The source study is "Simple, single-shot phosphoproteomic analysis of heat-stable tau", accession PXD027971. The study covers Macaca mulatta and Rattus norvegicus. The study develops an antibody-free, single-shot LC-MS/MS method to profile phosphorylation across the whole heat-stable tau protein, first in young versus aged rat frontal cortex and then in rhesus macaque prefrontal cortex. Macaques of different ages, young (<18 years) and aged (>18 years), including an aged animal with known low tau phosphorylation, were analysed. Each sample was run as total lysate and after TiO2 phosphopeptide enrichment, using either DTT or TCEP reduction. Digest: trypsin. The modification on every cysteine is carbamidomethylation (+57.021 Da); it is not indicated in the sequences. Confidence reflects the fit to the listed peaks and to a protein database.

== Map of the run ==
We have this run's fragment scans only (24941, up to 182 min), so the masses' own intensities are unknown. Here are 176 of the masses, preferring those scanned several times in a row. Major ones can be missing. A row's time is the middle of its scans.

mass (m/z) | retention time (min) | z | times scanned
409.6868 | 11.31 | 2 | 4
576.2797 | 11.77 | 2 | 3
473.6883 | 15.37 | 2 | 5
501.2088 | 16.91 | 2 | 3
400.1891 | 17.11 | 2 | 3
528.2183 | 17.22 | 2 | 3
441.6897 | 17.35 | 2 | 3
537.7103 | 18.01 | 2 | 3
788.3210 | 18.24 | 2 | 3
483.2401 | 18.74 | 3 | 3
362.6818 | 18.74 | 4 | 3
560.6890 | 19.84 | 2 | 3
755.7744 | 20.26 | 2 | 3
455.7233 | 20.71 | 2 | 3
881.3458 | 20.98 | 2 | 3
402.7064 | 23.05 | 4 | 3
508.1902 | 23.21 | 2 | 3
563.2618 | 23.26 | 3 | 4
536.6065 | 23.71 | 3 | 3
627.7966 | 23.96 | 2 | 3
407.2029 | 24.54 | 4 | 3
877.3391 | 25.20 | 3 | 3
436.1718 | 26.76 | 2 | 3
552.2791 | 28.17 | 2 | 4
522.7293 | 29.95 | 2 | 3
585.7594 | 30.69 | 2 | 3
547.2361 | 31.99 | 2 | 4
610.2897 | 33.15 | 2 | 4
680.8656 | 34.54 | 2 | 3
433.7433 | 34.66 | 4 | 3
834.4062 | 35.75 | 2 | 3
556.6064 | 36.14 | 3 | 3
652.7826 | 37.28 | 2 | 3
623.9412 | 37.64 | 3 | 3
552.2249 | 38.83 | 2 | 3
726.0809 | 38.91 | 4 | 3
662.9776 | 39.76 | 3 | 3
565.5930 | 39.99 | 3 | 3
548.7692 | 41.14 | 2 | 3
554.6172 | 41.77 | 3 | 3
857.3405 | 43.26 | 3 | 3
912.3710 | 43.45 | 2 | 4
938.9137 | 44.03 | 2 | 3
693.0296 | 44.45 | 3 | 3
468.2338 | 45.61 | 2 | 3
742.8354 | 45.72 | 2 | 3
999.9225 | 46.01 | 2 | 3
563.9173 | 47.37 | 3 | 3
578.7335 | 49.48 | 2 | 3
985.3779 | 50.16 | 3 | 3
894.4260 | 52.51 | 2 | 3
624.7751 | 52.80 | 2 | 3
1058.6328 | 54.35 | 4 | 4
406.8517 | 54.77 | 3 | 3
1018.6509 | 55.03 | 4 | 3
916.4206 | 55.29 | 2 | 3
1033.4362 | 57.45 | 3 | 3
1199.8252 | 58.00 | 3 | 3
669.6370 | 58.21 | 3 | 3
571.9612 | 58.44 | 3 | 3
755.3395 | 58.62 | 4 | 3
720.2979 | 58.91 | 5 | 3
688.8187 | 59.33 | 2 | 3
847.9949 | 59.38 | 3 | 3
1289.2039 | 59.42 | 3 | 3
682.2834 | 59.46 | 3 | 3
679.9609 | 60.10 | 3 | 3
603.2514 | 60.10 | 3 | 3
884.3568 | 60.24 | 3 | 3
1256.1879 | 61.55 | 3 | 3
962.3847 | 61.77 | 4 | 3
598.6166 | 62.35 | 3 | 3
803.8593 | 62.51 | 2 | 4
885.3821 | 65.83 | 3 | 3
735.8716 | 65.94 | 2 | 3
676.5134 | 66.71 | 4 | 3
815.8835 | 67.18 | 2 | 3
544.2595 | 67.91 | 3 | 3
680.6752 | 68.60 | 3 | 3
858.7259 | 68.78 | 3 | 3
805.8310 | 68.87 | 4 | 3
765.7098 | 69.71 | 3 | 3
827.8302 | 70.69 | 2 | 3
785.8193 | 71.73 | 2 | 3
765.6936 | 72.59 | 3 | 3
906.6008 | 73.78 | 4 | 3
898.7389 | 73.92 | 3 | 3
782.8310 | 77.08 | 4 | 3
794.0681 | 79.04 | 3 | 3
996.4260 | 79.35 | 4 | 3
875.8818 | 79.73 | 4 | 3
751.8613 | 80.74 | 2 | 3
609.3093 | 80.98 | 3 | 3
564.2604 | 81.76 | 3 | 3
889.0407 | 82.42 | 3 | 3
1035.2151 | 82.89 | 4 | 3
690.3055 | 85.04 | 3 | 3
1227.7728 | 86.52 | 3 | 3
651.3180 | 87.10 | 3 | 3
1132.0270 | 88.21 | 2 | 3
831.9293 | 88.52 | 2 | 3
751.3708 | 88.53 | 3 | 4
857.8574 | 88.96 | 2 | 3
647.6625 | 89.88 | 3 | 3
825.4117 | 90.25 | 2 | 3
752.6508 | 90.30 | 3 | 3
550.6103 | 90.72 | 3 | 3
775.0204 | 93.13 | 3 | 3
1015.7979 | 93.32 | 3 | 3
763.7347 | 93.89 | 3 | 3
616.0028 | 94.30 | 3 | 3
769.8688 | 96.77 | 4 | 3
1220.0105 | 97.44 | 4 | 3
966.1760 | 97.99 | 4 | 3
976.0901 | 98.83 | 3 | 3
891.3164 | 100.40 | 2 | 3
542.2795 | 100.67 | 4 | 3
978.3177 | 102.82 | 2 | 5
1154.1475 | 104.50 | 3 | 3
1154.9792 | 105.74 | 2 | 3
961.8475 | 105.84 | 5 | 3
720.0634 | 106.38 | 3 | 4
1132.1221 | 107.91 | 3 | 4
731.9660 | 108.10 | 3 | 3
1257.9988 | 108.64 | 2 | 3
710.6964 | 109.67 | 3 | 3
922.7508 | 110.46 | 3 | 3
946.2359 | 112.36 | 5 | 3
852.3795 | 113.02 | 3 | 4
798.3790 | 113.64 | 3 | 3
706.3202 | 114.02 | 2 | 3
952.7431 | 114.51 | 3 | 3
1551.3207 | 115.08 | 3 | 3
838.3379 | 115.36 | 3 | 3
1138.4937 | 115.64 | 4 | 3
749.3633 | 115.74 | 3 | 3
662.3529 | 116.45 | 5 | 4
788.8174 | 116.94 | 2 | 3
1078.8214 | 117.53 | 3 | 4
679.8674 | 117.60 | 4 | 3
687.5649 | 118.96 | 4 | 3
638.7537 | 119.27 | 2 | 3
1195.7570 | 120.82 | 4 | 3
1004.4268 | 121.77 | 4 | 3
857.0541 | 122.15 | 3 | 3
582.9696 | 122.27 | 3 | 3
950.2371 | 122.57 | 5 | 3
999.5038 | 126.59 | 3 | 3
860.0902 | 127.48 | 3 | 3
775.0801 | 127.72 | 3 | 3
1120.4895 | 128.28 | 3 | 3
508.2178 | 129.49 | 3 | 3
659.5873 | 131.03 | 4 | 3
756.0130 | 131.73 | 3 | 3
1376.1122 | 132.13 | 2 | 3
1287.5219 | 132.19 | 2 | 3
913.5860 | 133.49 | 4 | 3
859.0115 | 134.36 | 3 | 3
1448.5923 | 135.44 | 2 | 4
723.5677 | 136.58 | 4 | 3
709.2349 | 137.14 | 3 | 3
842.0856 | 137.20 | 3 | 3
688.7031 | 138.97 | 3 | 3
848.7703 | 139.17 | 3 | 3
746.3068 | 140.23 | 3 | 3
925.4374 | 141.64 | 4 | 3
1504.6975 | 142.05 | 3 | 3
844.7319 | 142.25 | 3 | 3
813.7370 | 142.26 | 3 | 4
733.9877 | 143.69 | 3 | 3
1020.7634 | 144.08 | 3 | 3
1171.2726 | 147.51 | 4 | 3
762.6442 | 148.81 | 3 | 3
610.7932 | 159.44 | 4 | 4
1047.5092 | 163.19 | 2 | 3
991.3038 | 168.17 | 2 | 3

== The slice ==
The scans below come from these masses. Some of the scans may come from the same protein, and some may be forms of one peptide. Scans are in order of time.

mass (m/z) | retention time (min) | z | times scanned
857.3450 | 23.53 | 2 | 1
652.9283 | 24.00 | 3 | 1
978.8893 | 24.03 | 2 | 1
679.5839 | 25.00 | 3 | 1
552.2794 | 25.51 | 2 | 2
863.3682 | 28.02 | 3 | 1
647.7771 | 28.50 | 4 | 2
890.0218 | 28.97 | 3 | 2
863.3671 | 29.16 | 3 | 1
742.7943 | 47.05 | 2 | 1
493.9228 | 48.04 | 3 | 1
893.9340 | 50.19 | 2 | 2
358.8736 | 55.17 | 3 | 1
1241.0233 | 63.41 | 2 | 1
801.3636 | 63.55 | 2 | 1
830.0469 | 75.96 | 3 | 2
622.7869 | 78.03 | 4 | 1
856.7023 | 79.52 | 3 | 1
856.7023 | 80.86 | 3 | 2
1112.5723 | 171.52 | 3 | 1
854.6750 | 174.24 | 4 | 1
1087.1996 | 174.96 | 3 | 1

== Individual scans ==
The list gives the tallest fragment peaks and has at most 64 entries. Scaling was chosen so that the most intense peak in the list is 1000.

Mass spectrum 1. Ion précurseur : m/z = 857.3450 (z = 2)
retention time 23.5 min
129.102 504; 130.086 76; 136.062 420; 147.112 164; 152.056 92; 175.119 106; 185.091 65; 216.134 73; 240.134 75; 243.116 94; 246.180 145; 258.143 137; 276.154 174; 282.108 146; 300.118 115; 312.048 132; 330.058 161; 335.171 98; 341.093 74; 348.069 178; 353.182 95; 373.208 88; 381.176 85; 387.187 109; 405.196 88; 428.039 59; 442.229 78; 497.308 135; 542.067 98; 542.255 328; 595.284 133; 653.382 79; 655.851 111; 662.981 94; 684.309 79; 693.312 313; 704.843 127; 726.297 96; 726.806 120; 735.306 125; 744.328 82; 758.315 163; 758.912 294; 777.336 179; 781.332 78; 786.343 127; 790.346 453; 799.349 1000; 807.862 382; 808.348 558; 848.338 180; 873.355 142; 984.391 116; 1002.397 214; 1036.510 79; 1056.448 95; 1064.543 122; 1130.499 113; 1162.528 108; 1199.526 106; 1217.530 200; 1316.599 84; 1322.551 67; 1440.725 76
Labelled peaks: y1 (147.11); y2 (276.15); y3 (405.20); y4 (542.26); y7 (873.36); y8 (1002.40); y9 (1130.50); y10 (1217.53); y11 (1316.60); y1-H2O (129.10); y1-NH3 (130.09); y2-H2O (258.14); y3-H2O (387.19); y8-H2O (984.39); y12-H3PO4^2 (693.31); b3-H3PO4 (300.12); b13-H3PO4^2 (735.31); precursor-H3PO4^2 (808.35); precursor-H2O^2 (848.34)
Best match: ETS[Phospho]VSKEDTDHEEK (highly likely, 90%); ET[Phospho]SVSKEDTDHEEK (less likely, 10%)

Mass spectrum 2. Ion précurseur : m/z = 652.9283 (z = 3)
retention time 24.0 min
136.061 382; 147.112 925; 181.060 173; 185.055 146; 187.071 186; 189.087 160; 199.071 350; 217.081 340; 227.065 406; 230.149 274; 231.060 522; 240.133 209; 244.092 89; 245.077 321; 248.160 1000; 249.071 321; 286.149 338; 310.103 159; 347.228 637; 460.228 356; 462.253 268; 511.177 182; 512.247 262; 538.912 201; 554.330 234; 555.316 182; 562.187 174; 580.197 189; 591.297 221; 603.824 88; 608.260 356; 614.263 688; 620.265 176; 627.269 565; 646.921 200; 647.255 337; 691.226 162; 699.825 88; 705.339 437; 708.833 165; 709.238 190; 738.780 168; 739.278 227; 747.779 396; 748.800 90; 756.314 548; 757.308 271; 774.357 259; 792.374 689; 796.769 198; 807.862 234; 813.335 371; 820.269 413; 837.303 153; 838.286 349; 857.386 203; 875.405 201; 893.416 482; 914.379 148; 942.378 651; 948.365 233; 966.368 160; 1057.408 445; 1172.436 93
Labelled peaks: y1 (147.11); y2 (248.16); y3 (347.23); y4 (462.25); y5 (591.30); y6 (705.34); y7 (792.37); y8 (893.42); y12^2 (708.83); b2 (245.08); y2-H2O (230.15); y7-H2O (774.36); y8-H2O (875.41); y12-H2O^2 (699.83); y14-H3PO4^2 (807.86); b2-H2O (227.07); b5-H3PO4 (580.20); b6-H3PO4 (709.24); b7-H3PO4 (838.29); b8-H3PO4 (966.37); b13-H2O^2 (796.77); a2 (217.08); precursor-H3PO4^3 (620.27); precursor-H2O^3 (646.92); precursor-NH3^3 (647.26); int TS (189.09); int NE (244.09); int DHEE (511.18)
Best match: EDT[Phospho]DHEEKTSNEDVTK (almost certain, 98%)

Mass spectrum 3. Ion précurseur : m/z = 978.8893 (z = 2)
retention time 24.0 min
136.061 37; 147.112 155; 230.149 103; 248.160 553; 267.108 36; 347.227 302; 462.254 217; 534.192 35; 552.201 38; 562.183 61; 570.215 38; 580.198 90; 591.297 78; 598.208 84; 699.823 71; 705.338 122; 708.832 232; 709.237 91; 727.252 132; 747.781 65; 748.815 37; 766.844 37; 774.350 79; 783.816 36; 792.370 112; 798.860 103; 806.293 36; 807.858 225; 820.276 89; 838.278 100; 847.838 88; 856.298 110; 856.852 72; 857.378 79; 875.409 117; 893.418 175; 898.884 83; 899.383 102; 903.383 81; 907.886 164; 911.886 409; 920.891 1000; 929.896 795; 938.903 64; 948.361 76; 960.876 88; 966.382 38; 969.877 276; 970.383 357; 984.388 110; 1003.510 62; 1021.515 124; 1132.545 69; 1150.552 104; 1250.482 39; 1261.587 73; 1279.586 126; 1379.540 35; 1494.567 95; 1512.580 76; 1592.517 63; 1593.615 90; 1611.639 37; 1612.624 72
The same neutral mass as scan 2, in a different charge state and at about the same time. The peaks in common include that scan's y2, y3, y4, y5, y6, y7, y8 and y12^2.
Labelled peaks: y1 (147.11); y2 (248.16); y3 (347.23); y4 (462.25); y5 (591.30); y6 (705.34); y7 (792.37); y8 (893.42); y9 (1021.52); y10 (1150.55); y11 (1279.59); y12^2 (708.83); y14^2 (856.85); y2-H2O (230.15); y8-H2O (875.41); y9-H2O (1003.51); y10-H2O (1132.55); y11-H2O (1261.59); y12-H2O^2 (699.82); y14-H3PO4^2 (807.86); y14-H2O^2 (847.84); b5-H3PO4 (580.20); b6-H3PO4 (709.24); b7-H3PO4 (838.28); b8-H3PO4 (966.38); b14-H3PO4 (1611.64); precursor-H3PO4^2 (929.90); precursor-H2O^2 (969.88); int HE (267.11); precursor-H2O^2+i (970.38)
Best match: EDT[Phospho]DHEEKTSNEDVTK (more likely than not, 75%); EDTDHEEKT[Phospho]SNEDVTK (less likely, 15%); EDTDHEEKTS[Phospho]NEDVTK (less likely, 10%)

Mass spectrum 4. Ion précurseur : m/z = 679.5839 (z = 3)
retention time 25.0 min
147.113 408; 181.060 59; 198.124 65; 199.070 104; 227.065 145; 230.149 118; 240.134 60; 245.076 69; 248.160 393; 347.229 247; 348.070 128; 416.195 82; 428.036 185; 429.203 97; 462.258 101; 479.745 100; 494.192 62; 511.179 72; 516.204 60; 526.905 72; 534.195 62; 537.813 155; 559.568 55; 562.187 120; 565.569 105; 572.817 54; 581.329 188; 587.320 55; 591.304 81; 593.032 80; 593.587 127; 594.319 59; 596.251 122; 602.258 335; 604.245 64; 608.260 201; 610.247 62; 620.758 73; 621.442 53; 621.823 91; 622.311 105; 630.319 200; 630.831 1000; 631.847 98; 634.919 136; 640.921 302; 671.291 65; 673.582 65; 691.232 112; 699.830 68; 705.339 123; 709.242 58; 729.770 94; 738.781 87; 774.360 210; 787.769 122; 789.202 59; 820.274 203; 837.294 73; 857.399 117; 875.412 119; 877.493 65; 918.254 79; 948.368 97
Relative to scan 2, the neutral mass is about 79.97 Da heavier. Shared peaks include that scan's b2, y1, y2, y3, y4 and y6.
Labelled peaks: y1 (147.11); y2 (248.16); y3 (347.23); y4 (462.26); y6 (705.34); b2 (245.08); y2-H2O (230.15); y7-H3PO4 (774.36); y8-H3PO4 (875.41); y12-H3PO4^2 (699.83); b2-H2O (227.07); b6-H3PO4 (709.24); b6-H2O (789.20); b7-H2O (918.25); precursor-H2O^3 (673.58); int DHEE (511.18)
Best match: EDT[Phospho]DHEEKTS[Phospho]NEDVTK (highly likely, 90%); EDT[Phospho]DHEEKT[Phospho]SNEDVTK (less likely, 5%)

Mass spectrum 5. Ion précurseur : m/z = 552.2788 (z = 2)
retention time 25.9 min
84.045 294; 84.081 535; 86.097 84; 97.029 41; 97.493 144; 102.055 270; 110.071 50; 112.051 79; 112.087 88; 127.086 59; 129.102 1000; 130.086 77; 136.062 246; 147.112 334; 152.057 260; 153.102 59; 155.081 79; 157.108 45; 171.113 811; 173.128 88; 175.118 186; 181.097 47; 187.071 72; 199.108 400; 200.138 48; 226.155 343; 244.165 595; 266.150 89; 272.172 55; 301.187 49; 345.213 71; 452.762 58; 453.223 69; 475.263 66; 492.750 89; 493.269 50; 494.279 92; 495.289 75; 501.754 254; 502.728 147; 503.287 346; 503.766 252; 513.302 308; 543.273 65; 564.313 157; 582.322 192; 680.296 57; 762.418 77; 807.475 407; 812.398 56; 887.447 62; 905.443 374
Labelled peaks: y1 (147.11); y2 (244.17); y3 (345.21); y5 (513.30); y6 (680.30); y8 (905.44); y8^2 (453.22); y9^2 (501.75); b2 (199.11); y1-H2O (129.10); y1-NH3 (130.09); y2-H2O (226.16); y5-H2O (495.29); y6-H3PO4 (582.32); y8-H3PO4 (807.48); y9-H3PO4^2 (452.76); y9-H2O^2 (492.75); b2-H2O (181.10); b8-H3PO4 (762.42); a2 (171.11); precursor-H3PO4^2 (503.29); precursor-H2O^2 (543.27); imm K-NH3 (84.08)
Best match: TPPKS[Phospho]PATPK (almost certain, 99%)

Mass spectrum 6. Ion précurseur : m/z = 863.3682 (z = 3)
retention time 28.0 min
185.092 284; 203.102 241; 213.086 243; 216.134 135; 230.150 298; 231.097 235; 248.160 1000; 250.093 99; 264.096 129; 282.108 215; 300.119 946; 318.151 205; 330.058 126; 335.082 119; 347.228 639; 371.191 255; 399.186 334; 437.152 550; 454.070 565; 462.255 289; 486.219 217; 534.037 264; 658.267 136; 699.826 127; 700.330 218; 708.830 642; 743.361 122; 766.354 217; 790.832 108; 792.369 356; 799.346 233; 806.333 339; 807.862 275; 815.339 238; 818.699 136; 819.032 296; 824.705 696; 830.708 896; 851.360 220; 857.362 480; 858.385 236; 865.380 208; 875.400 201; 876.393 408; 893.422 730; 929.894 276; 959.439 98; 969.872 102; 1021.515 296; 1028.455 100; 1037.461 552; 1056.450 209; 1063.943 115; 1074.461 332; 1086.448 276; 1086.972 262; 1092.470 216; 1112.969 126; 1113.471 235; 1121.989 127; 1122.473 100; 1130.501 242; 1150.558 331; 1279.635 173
Against scan 4, this peptide measures about 551.35 Da heavier. Recurring here: that scan's y2, y3 and y4.
Labelled peaks: y2 (248.16); y3 (347.23); y4 (462.26); y7 (792.37); y8 (893.42); y9 (1021.52); y10 (1150.56); y12^2 (708.83); y18^2 (1086.45); b2 (231.10); b8 (876.39); y2-H2O (230.15); y8-H2O (875.40); y12-H2O^2 (699.83); y14-H3PO4^2 (807.86); y15-H3PO4^2 (865.38); y16-H3PO4^2 (929.89); y16-H2O^2 (969.87); y18-H3PO4^2 (1037.46); y20-H3PO4^2 (1130.50); b2-H2O (213.09); b3-H2O (300.12); b4-H2O (399.19); b5-H2O (486.22); b7-H2O (743.36); b8-H2O (858.39); b10-H3PO4 (1074.46); b14-H3PO4^2 (799.35); b20-H3PO4^2 (1121.99); a2 (203.10); precursor-H3PO4^3 (830.71); precursor-H2O^3 (857.36); int SK (216.13)
Best match: ETSVSKEDT[Phospho]DHEEKTSNEDVTK (almost certain, 99%)

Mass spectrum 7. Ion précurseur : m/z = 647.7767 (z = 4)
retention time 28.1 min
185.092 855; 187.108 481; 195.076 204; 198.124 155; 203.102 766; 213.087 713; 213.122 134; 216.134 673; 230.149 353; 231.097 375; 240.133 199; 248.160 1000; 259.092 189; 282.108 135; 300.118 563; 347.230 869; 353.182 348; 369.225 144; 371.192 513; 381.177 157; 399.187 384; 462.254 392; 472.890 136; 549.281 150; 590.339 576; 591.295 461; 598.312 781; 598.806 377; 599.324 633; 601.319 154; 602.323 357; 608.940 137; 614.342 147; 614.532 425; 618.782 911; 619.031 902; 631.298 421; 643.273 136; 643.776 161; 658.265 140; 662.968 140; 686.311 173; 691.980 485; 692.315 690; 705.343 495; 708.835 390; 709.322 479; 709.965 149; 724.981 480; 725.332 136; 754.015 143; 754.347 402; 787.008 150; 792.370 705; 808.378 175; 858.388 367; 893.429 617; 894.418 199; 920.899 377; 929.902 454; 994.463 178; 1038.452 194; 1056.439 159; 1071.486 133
Labelled peaks: y2 (248.16); y3 (347.23); y4 (462.25); y5 (591.30); y6 (705.34); y7 (792.37); y8 (893.43); y12^2 (708.84); y12^3 (472.89); b2 (231.10); y2-H2O (230.15); y11-H2O^2 (631.30); y16-H3PO4^2 (929.90); b2-H2O (213.09); b3-H2O (300.12); b4-H2O (399.19); b8-H2O (858.39); a2 (203.10); precursor-H2O^4 (643.27)
Best match: ETSVSKEDT[Phospho]DHEEKTSNEDVTK (less likely, 35%); ETS[Phospho]VSKEDTDHEEKTSNEDVTK (less likely, 35%); ETSVS[Phospho]KEDTDHEEKTSNEDVTK (less likely, 10%)

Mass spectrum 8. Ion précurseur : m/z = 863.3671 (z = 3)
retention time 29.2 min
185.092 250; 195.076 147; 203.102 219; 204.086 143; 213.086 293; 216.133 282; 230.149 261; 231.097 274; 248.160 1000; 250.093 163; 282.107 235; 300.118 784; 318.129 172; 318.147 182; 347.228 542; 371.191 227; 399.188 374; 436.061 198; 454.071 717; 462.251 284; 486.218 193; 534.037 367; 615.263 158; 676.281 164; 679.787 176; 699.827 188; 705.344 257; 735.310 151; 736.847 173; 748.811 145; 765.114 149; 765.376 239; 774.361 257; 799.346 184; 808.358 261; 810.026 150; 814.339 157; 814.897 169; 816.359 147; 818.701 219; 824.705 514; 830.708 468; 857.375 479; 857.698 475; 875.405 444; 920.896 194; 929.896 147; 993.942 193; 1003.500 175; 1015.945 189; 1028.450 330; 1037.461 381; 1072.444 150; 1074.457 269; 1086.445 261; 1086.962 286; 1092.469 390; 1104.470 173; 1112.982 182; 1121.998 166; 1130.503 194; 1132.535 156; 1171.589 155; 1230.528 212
The same precursor as scan 6. A modification may sit on another residue here, which would move the fragments between the two sites. Recurring here: that scan's b2, y2, y3, y4 and y18^2.
Labelled peaks: y2 (248.16); y3 (347.23); y4 (462.25); y6 (705.34); y10 (1230.53); y12^2 (748.81); y18^2 (1086.45); b2 (231.10); b3 (318.13); b10 (1092.47); b11^2 (615.26); b12^2 (679.79); b14^2 (808.36); y2-H2O (230.15); y7-H3PO4 (774.36); y8-H3PO4 (875.41); y9-H3PO4 (1003.50); y10-H3PO4 (1132.54); y12-H3PO4^2 (699.83); y16-H3PO4^2 (929.90); y17-H3PO4^2 (993.94); y18-H3PO4^2 (1037.46); y20-H3PO4^2 (1130.50); b2-H2O (213.09); b3-H2O (300.12); b4-H2O (399.19); b5-H2O (486.22); b10-H2O (1074.46); b13-H2O^2 (735.31); b14-H2O^2 (799.35); b19-H3PO4^2 (1072.44); b20-H3PO4^2 (1122.00); a2 (203.10); precursor-H3PO4^3 (830.71); precursor-H2O^3 (857.38); precursor-NH3^3 (857.70); int SK (216.13)
Best match: ETSVSKEDTDHEEKTS[Phospho]NEDVTK (highly likely, 95%); ETSVSKEDTDHEEKT[Phospho]SNEDVTK (less likely, 5%)

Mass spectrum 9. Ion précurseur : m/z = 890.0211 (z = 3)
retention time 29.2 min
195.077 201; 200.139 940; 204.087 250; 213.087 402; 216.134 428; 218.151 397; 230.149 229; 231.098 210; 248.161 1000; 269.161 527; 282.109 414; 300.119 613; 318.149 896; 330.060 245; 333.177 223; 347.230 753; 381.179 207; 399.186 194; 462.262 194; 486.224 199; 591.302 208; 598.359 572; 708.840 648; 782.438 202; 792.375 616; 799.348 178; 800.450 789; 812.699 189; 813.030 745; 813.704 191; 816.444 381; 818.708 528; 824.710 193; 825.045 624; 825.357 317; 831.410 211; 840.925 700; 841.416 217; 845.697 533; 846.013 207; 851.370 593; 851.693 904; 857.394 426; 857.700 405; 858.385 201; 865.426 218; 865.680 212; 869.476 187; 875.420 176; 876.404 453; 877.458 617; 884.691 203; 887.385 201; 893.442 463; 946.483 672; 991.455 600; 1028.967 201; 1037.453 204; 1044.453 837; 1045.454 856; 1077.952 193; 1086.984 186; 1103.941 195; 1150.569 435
Labelled peaks: y2 (248.16); y3 (347.23); y4 (462.26); y5 (591.30); y7 (792.38); y10 (1150.57); y12^2 (708.84); b2 (231.10); y2-H2O (230.15); y8-H2O (875.42); y8-NH3 (876.40); y18-H3PO4^2 (1037.45); y18-NH3^2 (1077.95); y19-H3PO4^2 (1086.98); b2-H2O (213.09); b3-H3PO4 (300.12); b4-H3PO4 (399.19); b5-H3PO4 (486.22); b8-H3PO4 (858.39)
Best match: ETS[Phospho]VSKEDT[Phospho]DHEEKTSNEDVTK (about even, 50%); ETSVS[Phospho]KEDT[Phospho]DHEEKTSNEDVTK (less likely, 20%); ETS[Phospho]VSKEDTDHEEKT[Phospho]SNEDVTK (less likely, 10%); ET[Phospho]SVSKEDT[Phospho]DHEEKTSNEDVTK (less likely, 5%)

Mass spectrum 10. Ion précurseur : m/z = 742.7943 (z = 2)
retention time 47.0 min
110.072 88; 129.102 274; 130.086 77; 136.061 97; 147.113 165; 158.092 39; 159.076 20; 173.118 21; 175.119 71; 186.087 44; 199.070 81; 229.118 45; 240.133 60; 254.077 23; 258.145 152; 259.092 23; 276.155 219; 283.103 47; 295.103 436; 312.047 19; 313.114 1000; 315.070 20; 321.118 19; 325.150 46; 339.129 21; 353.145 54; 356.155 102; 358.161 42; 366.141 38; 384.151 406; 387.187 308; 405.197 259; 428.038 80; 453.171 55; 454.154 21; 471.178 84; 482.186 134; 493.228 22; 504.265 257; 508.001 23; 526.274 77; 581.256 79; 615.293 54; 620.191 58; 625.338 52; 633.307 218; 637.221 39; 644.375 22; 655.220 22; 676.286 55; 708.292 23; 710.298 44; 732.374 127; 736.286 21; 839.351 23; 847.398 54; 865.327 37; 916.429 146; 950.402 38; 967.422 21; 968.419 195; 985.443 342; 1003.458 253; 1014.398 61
Labelled peaks: y1 (147.11); y2 (276.16); y3 (405.20); y4 (504.27); y5 (633.31); y6 (732.37); y7 (847.40); y8 (1014.40); b2 (199.07); b3 (313.11); b4 (384.15); b5 (471.18); y1-H2O (129.10); y1-NH3 (130.09); y2-H2O (258.15); y3-H2O (387.19); y5-H2O (615.29); y8-H3PO4 (916.43); y9-H3PO4 (1003.46); b3-H2O (295.10); b4-H2O (366.14); b5-H2O (453.17); b5-NH3 (454.15); a4 (356.16); int NA-CO (158.09); int AS (159.08); int NA (186.09); int VE (229.12); int EE (259.09); int EVE (358.16)
Best match: [Gln->pyro-Glu]-QSNASS[Phospho]DVEVEEK (almost certain, 99%)

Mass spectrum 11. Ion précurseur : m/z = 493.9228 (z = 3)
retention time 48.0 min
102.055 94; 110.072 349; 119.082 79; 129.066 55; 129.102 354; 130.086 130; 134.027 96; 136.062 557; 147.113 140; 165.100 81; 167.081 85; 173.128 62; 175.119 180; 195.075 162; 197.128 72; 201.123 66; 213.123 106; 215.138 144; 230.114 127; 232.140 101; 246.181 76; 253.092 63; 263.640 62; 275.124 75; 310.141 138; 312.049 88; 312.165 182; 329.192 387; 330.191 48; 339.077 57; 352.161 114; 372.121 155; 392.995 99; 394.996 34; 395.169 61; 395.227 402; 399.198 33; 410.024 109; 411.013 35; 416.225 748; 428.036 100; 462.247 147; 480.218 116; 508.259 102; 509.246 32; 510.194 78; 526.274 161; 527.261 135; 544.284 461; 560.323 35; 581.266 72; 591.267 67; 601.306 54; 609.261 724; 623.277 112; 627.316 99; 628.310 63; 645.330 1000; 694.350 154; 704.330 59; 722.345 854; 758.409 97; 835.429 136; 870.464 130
Labelled peaks: y1 (175.12); y2 (232.14); y3 (329.19); y3^2 (165.10); y4 (416.23); y5 (544.28); y6 (645.33); y7 (758.41); b3 (352.16); b5 (480.22); b6 (609.26); b7 (722.35); b8 (835.43); y3-NH3 (312.17); y4-NH3 (399.20); y5-H2O (526.27); y5-NH3 (527.26); y5-H2O^2 (263.64); y6-H2O (627.32); b7-H2O (704.33); a6 (581.27); a7 (694.35); int GA (129.07); int IT-H2O (197.13); int IT (215.14); int TQ (230.11); int DH (253.09); int HGAE (395.17); imm E (102.06); imm H (110.07)
Best match: VDHGAEIITQSPGR (almost certain, 99%)

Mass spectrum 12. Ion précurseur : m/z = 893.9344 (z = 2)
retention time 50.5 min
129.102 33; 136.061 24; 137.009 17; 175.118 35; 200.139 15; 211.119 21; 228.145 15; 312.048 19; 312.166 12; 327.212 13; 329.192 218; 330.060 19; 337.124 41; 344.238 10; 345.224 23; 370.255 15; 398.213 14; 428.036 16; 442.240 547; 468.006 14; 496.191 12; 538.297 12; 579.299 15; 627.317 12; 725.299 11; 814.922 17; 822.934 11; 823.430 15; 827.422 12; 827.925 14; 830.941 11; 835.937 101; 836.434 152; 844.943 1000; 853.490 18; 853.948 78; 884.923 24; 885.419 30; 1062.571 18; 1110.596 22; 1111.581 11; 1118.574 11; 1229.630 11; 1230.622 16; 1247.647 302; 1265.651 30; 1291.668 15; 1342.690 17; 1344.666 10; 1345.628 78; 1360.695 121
Labelled peaks: y1 (175.12); y3 (329.19); y4 (496.19); y6 (725.30); y12 (1345.63); b2 (228.15); b3 (327.21); b4 (442.24); b5 (579.30); b10 (1062.57); b12 (1291.67); y3-NH3 (312.17); y4-H3PO4 (398.21); y6-H3PO4 (627.32); y8-H3PO4 (853.49); y11-H3PO4 (1110.60); y12-H3PO4 (1247.65); b2-NH3 (211.12); b13-H3PO4 (1360.70); precursor-H3PO4^2 (844.94); precursor-H2O^2 (884.92); precursor-NH3^2 (885.42)
Best match: ARVDHGAEIITQS[Phospho]PGR (almost certain, 99%)

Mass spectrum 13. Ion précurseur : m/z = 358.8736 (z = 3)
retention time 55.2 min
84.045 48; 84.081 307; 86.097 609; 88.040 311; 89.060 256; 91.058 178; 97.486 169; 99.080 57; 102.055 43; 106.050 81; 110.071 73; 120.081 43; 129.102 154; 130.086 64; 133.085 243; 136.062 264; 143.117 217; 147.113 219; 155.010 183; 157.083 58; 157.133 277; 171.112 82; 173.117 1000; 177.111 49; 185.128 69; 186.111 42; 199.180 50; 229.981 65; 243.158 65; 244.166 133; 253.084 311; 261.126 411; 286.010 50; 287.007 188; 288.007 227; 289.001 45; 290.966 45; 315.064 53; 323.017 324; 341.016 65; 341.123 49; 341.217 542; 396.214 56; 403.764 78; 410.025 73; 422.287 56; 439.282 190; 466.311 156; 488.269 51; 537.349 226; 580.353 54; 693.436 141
Labelled peaks: y1 (147.11); y2 (244.17); y3 (341.22); y6^2 (396.21); y8^2 (488.27); b2 (171.11); y1-H2O (129.10); y1-NH3 (130.09); y5-H3PO4 (580.35); y6-H3PO4 (693.44); y7-H3PO4^2 (403.76); y8-H3PO4^2 (439.28); a2 (143.12); imm K-NH3 (84.08); imm L/I (86.10)
Best match: VAIIRT[Phospho]PPK (almost certain, 99%)

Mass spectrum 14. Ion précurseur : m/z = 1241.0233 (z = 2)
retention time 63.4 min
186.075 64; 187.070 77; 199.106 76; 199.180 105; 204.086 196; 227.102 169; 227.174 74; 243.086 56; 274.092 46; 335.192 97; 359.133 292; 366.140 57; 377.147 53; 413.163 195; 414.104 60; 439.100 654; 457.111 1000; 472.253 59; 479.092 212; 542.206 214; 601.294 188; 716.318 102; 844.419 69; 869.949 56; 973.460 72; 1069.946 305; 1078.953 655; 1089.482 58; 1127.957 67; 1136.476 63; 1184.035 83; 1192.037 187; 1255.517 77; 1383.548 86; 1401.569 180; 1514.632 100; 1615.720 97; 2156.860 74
Labelled peaks: y3 (335.19); y4 (472.25); y5 (601.29); y6 (716.32); y7 (844.42); y8 (973.46); y19^2 (1127.96); b2 (227.17); y12-H3PO4 (1401.57); y14-H3PO4 (1615.72); y19-H3PO4^2 (1078.95); a2 (199.18); precursor-H3PO4^2 (1192.04); int PEGEE (542.21)
Best match: LLPEGEETLES[Phospho]DDEKDEHTSK (highly likely, 85%); LLPEGEET[Phospho]LESDDEKDEHTSK (less likely, 5%)

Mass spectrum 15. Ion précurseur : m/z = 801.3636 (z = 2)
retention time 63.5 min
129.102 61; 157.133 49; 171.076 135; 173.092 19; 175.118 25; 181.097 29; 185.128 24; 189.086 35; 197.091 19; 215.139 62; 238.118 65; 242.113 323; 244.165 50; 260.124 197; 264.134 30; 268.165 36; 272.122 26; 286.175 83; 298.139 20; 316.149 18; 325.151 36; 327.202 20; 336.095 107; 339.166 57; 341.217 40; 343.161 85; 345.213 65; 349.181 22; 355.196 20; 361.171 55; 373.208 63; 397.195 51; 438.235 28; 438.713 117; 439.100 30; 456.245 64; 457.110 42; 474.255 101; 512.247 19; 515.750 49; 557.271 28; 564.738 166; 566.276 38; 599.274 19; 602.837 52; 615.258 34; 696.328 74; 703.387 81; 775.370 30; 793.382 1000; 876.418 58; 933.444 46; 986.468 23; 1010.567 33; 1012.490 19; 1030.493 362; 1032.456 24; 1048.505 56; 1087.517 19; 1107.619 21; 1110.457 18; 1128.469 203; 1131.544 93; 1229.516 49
Labelled peaks: y1 (175.12); y3 (349.18); y4 (512.25); y5 (599.27); y6 (696.33); y7 (793.38); y7^2 (397.20); y10 (1128.47); y10^2 (564.74); y11 (1229.52); y11^2 (615.26); b2 (189.09); b3 (260.12); b4 (373.21); b5 (474.26); y7-H2O (775.37); y8-H3PO4 (876.42); y8-H3PO4^2 (438.71); y9-H3PO4 (933.44); y10-H3PO4 (1030.49); y10-H2O (1110.46); y10-H3PO4^2 (515.75); y11-H3PO4 (1131.54); y11-H3PO4^2 (566.28); b2-H2O (171.08); b3-H2O (242.11); b4-H2O (355.20); b5-H2O (456.25); a4 (345.21); int AI-CO (157.13); int TA (173.09); int AI (185.13); int IT (215.14); int TAI-H2O (268.17); int TAI (286.18); int PGT[Phospho] (336.10)
Best match: STAITPGT[Phospho]PPSYSSR (almost certain, 99%)

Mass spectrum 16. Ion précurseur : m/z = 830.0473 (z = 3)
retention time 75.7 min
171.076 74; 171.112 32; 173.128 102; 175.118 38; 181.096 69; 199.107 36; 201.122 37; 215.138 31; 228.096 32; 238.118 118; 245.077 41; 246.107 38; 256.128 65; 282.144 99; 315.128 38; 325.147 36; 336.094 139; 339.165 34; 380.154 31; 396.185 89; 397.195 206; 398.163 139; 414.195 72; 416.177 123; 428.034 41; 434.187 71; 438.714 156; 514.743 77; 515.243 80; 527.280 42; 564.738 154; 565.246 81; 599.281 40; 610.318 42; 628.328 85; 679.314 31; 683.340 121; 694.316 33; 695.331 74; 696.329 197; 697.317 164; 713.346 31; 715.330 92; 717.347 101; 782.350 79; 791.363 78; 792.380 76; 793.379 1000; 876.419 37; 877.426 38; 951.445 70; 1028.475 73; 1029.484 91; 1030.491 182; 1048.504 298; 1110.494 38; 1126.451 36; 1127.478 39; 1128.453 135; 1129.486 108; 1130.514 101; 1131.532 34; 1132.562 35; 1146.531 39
Compared with scan 15, this peptide measures about 886.41 Da heavier. Shared peaks include scan 15's y1, y5, y6, y7, y7^2, y10 and y10^2. Shifted by that mass: that scan's b3 to 1146.53 (b13 here).
Labelled peaks: y1 (175.12); y5 (599.28); y6 (696.33); y7 (793.38); y7^2 (397.20); y10 (1128.45); y10^2 (564.74); b3 (246.11); b5 (434.19); b13 (1146.53); y8-H3PO4 (876.42); y8-H3PO4^2 (438.71); y10-H3PO4 (1030.49); y11-H3PO4 (1131.53); b3-H2O (228.10); b4-H2O (315.13); b5-H2O (416.18); b8-H2O (715.33); int TP-CO (171.11); int TP-H2O (181.10); int TP (199.11); int IT (215.14); int TPG-H2O (238.12); int TPG (256.13); int PPS (282.14); int PGT[Phospho] (336.09); int PGSTA (414.20); int PGSTAI (527.28); y8-H3PO4+i (877.43)
Best match: SGTSTPTTPGSTAITPGT[Phospho]PPSYSSR (about even, 50%); SGTSTPTTPGSTAIT[Phospho]PGTPPSYSSR (less likely, 35%)

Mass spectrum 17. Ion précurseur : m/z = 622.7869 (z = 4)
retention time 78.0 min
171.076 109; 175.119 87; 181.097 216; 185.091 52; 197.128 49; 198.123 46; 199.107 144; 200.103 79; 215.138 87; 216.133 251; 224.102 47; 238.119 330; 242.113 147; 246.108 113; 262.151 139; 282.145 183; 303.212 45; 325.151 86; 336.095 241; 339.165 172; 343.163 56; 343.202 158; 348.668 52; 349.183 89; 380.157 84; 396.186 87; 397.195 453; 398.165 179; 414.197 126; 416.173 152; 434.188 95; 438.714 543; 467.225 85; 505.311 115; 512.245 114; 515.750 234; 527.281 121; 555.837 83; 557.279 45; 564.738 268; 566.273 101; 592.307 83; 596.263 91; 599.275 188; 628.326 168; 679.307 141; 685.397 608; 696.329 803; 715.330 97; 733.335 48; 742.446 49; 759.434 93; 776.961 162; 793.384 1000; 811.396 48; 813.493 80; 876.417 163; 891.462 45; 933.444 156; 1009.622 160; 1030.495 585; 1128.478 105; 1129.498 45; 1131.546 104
Against scan 15, the neutral mass is about 886.41 Da heavier. Recurring here: that scan's y3, y4, y5, y6, y7, y7^2, y10 and y10^2.
Labelled peaks: y1 (175.12); y2 (262.15); y3 (349.18); y4 (512.25); y5 (599.28); y6 (696.33); y6^2 (348.67); y7 (793.38); y7^2 (397.20); y10 (1128.48); y10^2 (564.74); b3 (246.11); b5 (434.19); b8 (733.34); y6-NH3 (679.31); y8-H3PO4 (876.42); y8-H3PO4^2 (438.71); y9-H3PO4 (933.44); y9-H3PO4^2 (467.23); y10-H3PO4 (1030.50); y10-H3PO4^2 (515.75); y11-H3PO4 (1131.55); y11-H3PO4^2 (566.27); b5-H2O (416.17); b8-H2O (715.33); int TP-H2O (181.10); int PS (185.09); int IT-H2O (197.13); int TP (199.11); int IT (215.14); int PGS-H2O (224.10); int PGS (242.11); int PPS (282.15); int PGT[Phospho] (336.10); int TPGS (343.16); int PGSTA (414.20); int PGSTAI (527.28)
Best match: SGTSTPTTPGSTAITPGT[Phospho]PPSYSSR (almost certain, 99%)

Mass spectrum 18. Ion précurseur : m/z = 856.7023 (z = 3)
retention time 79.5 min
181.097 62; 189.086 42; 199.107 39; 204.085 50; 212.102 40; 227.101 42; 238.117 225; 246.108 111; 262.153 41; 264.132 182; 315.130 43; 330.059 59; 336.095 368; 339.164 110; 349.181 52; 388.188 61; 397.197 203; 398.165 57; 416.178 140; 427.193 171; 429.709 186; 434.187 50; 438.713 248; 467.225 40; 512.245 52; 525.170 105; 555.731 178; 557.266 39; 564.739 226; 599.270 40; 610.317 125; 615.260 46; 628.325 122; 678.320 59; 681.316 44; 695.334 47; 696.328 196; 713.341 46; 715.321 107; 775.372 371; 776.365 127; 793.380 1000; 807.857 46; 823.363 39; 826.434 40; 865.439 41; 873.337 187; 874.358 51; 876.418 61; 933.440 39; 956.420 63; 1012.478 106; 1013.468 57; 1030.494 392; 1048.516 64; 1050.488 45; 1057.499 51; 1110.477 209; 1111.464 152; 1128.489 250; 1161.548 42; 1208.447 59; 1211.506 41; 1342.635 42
Relative to scan 17, the neutral mass is about 79.97 Da heavier. Shared peaks include scan 17's y2, y3, y4, y5, y6, y7, y7^2 and y10^2.
Labelled peaks: y2 (262.15); y3 (349.18); y4 (512.25); y5 (599.27); y6 (696.33); y7 (793.38); y7^2 (397.20); y10^2 (564.74); b3 (246.11); b5 (434.19); y6-H2O (678.32); y7-H2O (775.37); y7-NH3 (776.37); y7-H2O^2 (388.19); y8-H3PO4 (876.42); y8-H3PO4^2 (438.71); y9-H3PO4 (933.44); y9-H3PO4^2 (467.23); y10-H3PO4 (1030.49); y10-H2O^2 (555.73); y11-H3PO4 (1211.51); b4-H2O (315.13); b5-H2O (416.18); b8-H2O (715.32); b11-H2O (956.42); b15-H3PO4 (1342.64); int TP-H2O (181.10); int TS (189.09); int TP (199.11); int T[Phospho]PG (336.10)
Best match: SGTSTPTTPGSTAIT[Phospho]PGT[Phospho]PPSYSSR (about even, 60%); SGTSTPTT[Phospho]PGSTAITPGT[Phospho]PPSYSSR (less likely, 20%); SGTSTPTTPGS[Phospho]TAITPGT[Phospho]PPSYSSR (less likely, 5%); SGTSTPT[Phospho]TPGSTAITPGT[Phospho]PPSYSSR (less likely, 5%)

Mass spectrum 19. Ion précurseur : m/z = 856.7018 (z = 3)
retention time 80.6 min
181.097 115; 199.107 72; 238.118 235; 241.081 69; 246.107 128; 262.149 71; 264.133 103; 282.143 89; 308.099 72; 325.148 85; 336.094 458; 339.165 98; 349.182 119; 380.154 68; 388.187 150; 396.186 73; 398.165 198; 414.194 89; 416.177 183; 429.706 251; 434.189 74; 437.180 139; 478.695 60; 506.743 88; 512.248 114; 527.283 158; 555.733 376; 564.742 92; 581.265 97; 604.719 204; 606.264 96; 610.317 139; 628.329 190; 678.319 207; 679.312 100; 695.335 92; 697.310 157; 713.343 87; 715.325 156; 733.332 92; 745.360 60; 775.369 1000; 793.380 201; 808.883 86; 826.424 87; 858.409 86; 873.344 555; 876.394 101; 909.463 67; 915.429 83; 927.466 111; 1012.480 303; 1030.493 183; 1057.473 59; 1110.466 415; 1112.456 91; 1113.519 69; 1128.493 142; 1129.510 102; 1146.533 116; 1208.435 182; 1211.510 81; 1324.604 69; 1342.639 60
Labelled peaks: y2 (262.15); y7 (873.34); y7^2 (437.18); y10 (1208.44); y10^2 (604.72); b3 (246.11); b5 (434.19); b8 (733.33); b13 (1146.53); y5-H3PO4 (581.27); y6-H3PO4 (678.32); y7-H3PO4 (775.37); y7-H3PO4^2 (388.19); y8-H3PO4^2 (478.70); y10-H3PO4 (1110.47); y10-H3PO4^2 (555.73); y11-H3PO4 (1211.51); y12-H3PO4 (1324.60); b5-H2O (416.18); b8-H2O (715.33); b12-H2O (1057.47); b15-H2O (1342.64); int TP-H2O (181.10); int TP (199.11); int PPS-H2O (264.13); int PPS (282.14); int PGT[Phospho] (336.09); int PGSTA (414.19); int PGSTAI (527.28)
Best match: SGTSTPTTPGSTAITPGT[Phospho]PPSYS[Phospho]SR (about even, 45%); SGTSTPTTPGSTAITPGT[Phospho]PPS[Phospho]YSSR (less likely, 35%); SGTSTPTTPGSTAITPGT[Phospho]PPSYSS[Phospho]R (less likely, 5%)

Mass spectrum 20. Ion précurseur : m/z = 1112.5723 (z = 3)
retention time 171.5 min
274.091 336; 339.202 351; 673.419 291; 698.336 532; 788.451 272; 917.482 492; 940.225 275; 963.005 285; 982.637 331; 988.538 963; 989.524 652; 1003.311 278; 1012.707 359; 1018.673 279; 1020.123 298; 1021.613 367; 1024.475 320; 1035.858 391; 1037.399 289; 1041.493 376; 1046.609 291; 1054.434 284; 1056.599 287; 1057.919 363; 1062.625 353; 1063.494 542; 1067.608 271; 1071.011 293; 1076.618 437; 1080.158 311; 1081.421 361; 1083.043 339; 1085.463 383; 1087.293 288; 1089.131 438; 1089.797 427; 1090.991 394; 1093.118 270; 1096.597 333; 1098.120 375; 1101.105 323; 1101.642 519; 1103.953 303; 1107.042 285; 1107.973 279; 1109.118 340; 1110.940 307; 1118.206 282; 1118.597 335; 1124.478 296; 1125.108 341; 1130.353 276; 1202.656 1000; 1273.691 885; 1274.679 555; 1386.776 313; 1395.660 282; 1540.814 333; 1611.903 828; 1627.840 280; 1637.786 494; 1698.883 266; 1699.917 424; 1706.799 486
Labelled peaks: y7 (673.42); y8 (788.45); y9 (917.48); y10 (988.54); y12 (1202.66); y13 (1273.69); y14 (1386.78); y16 (1611.90); b13 (1395.66); b13^2 (698.34); b15 (1637.79); b16-H2O (1706.80); int PQL (339.20)
Best match: RLSNVSSSGS[Phospho]INLLESPQLATLAEDVTAALAK (less likely, 35%); RLSNVS[Phospho]SSGSINLLESPQLATLAEDVTAALAK (less likely, 15%); RLSNVSS[Phospho]SGSINLLESPQLATLAEDVTAALAK (less likely, 15%); RLSNVSSS[Phospho]GSINLLESPQLATLAEDVTAALAK (less likely, 15%)

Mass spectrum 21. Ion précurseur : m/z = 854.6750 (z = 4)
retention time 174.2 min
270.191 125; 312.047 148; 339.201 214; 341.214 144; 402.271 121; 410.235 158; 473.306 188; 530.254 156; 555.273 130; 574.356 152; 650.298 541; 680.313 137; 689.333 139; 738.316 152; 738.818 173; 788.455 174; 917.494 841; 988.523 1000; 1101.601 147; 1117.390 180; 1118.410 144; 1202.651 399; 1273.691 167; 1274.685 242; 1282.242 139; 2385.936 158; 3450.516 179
Labelled peaks: y4 (402.27); y5 (473.31); y6 (574.36); y8 (788.46); y9 (917.49); y10 (988.52); y11 (1101.60); y12 (1202.65); y13 (1273.69); b2 (270.19); b5 (650.30); b13^2 (738.32); b10-H2O (1117.39); b10-NH3 (1118.41); b13-H3PO4^2 (689.33); int PQL (339.20); int INL (341.21); int PQLA (410.24); b13^2+i (738.82); y13+i (1274.69)
Best match: RLS[Phospho]NVSSS[Phospho]GSINLLESPQLATLAEDVTAALAK (less likely, 25%); RLS[Phospho]NVSS[Phospho]SGSINLLESPQLATLAEDVTAALAK (less likely, 20%); RLS[Phospho]NVS[Phospho]SSGSINLLESPQLATLAEDVTAALAK (less likely, 20%); RLS[Phospho]NVSSSGS[Phospho]INLLESPQLATLAEDVTAALAK (less likely, 15%)

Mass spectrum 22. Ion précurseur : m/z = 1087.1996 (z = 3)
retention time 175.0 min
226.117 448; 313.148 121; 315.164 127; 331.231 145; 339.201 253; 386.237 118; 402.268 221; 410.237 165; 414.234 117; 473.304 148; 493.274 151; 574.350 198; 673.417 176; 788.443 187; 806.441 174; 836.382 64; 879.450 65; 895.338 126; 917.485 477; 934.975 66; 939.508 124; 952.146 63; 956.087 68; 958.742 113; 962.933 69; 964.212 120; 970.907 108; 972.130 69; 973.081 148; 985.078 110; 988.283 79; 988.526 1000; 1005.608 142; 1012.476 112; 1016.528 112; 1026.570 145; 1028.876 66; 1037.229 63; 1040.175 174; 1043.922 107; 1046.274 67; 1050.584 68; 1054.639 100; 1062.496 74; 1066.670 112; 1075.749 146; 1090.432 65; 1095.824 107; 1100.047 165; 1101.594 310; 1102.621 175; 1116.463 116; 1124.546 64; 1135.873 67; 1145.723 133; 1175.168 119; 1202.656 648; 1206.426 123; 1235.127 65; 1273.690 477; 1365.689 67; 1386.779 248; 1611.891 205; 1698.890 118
Labelled peaks: y3 (331.23); y4 (402.27); y5 (473.30); y6 (574.35); y7 (673.42); y8 (788.44); y9 (917.49); y10 (988.53); y11 (1101.59); y12 (1202.66); y13 (1273.69); y14 (1386.78); y16 (1611.89); y16^2 (806.44); y17 (1698.89); b3 (315.16); b4 (414.23); b11 (1206.43); a4 (386.24); int PQ (226.12); int SPQ (313.15); int PQL (339.20); int PQLA (410.24)
Best match: LSNVSS[Phospho]SGS[Phospho]INLLESPQLATLAEDVTAALAK (less likely, 15%); LSNVS[Phospho]SSGS[Phospho]INLLESPQLATLAEDVTAALAK (less likely, 15%); LSNVSS[Phospho]S[Phospho]GSINLLESPQLATLAEDVTAALAK (less likely, 15%); LSNVSSS[Phospho]GS[Phospho]INLLESPQLATLAEDVTAALAK (less likely, 15%)

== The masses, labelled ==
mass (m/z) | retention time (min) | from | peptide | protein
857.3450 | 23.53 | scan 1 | ETS[Phospho]VSKEDTDHEEK (site uncertain) | PSIP1
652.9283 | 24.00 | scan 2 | EDT[Phospho]DHEEKTSNEDVTK | PSIP1
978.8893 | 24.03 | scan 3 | EDT[Phospho]DHEEKTSNEDVTK (site uncertain) | PSIP1
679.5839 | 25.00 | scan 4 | EDT[Phospho]DHEEKTS[Phospho]NEDVTK (site uncertain) | PSIP1
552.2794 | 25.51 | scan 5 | TPPKS[Phospho]PATPK | Microtubule-associated protein (G7N8T0)
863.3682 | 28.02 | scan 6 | ETSVSKEDT[Phospho]DHEEKTSNEDVTK | PSIP1
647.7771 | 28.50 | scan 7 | ETSVSKEDT[Phospho]DHEEKTSNEDVTK (only a guess) | PSIP1, if the peptide is right
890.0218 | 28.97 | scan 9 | ETS[Phospho]VSKEDT[Phospho]DHEEKTSNEDVTK (site uncertain) | PSIP1
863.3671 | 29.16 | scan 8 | ETSVSKEDTDHEEKTS[Phospho]NEDVTK (site uncertain) | PSIP1
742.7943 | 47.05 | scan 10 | [Gln->pyro-Glu]-QSNASS[Phospho]DVEVEEK | PSIP1
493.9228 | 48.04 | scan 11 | VDHGAEIITQSPGR | Microtubule-associated protein (G7N8T0)
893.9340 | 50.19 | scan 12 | ARVDHGAEIITQS[Phospho]PGR | Microtubule-associated protein (G7N8T0)
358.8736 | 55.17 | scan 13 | VAIIRT[Phospho]PPK | Microtubule-associated protein (G7N8T0)
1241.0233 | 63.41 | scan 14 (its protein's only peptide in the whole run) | LLPEGEETLES[Phospho]DDEKDEHTSK (site uncertain) | C1H1orf52 (rests on one peptide)
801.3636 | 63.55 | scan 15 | STAITPGT[Phospho]PPSYSSR | Microtubule-associated protein (G7N8T0)
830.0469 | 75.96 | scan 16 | SGTSTPTTPGSTAITPGT[Phospho]PPSYSSR (site uncertain) | Microtubule-associated protein (G7N8T0)
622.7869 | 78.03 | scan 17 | SGTSTPTTPGSTAITPGT[Phospho]PPSYSSR | Microtubule-associated protein (G7N8T0)
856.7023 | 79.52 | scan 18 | SGTSTPTTPGSTAIT[Phospho]PGT[Phospho]PPSYSSR (site uncertain) | Microtubule-associated protein (G7N8T0)
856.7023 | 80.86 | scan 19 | SGTSTPTTPGSTAITPGT[Phospho]PPSYS[Phospho]SR (site uncertain) | Microtubule-associated protein (G7N8T0)
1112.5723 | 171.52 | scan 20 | RLSNVSSSGS[Phospho]INLLESPQLATLAEDVTAALAK (only a guess) | Microtubule-associated protein (G7N8T0), if the peptide is right
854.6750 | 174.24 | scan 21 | RLS[Phospho]NVSSS[Phospho]GSINLLESPQLATLAEDVTAALAK (only a guess) | Microtubule-associated protein (G7N8T0), if the peptide is right
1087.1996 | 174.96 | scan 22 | LSNVSS[Phospho]SGS[Phospho]INLLESPQLATLAEDVTAALAK (only a guess) | Microtubule-associated protein (G7N8T0), if the peptide is right

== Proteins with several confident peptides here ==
- Scans 1, 2, 3, 4, 6, 8, 9 and 10: 4 peptides of PC4 and SFRS1-interacting protein (PSIP1, F6W6Z6). These scans cover residues 101-135 of its 533 residues. Scan 7 may belong here too.
- Scans 5, 11, 12, 13, 15, 16, 17, 18 and 19: 6 peptides of Microtubule-associated protein (EGK_04746, G7N8T0). These scans cover residues 1588-1612, 1644-1658 and 1770-1785 of its 1827 residues. Scans 20, 21 and 22 may belong here too.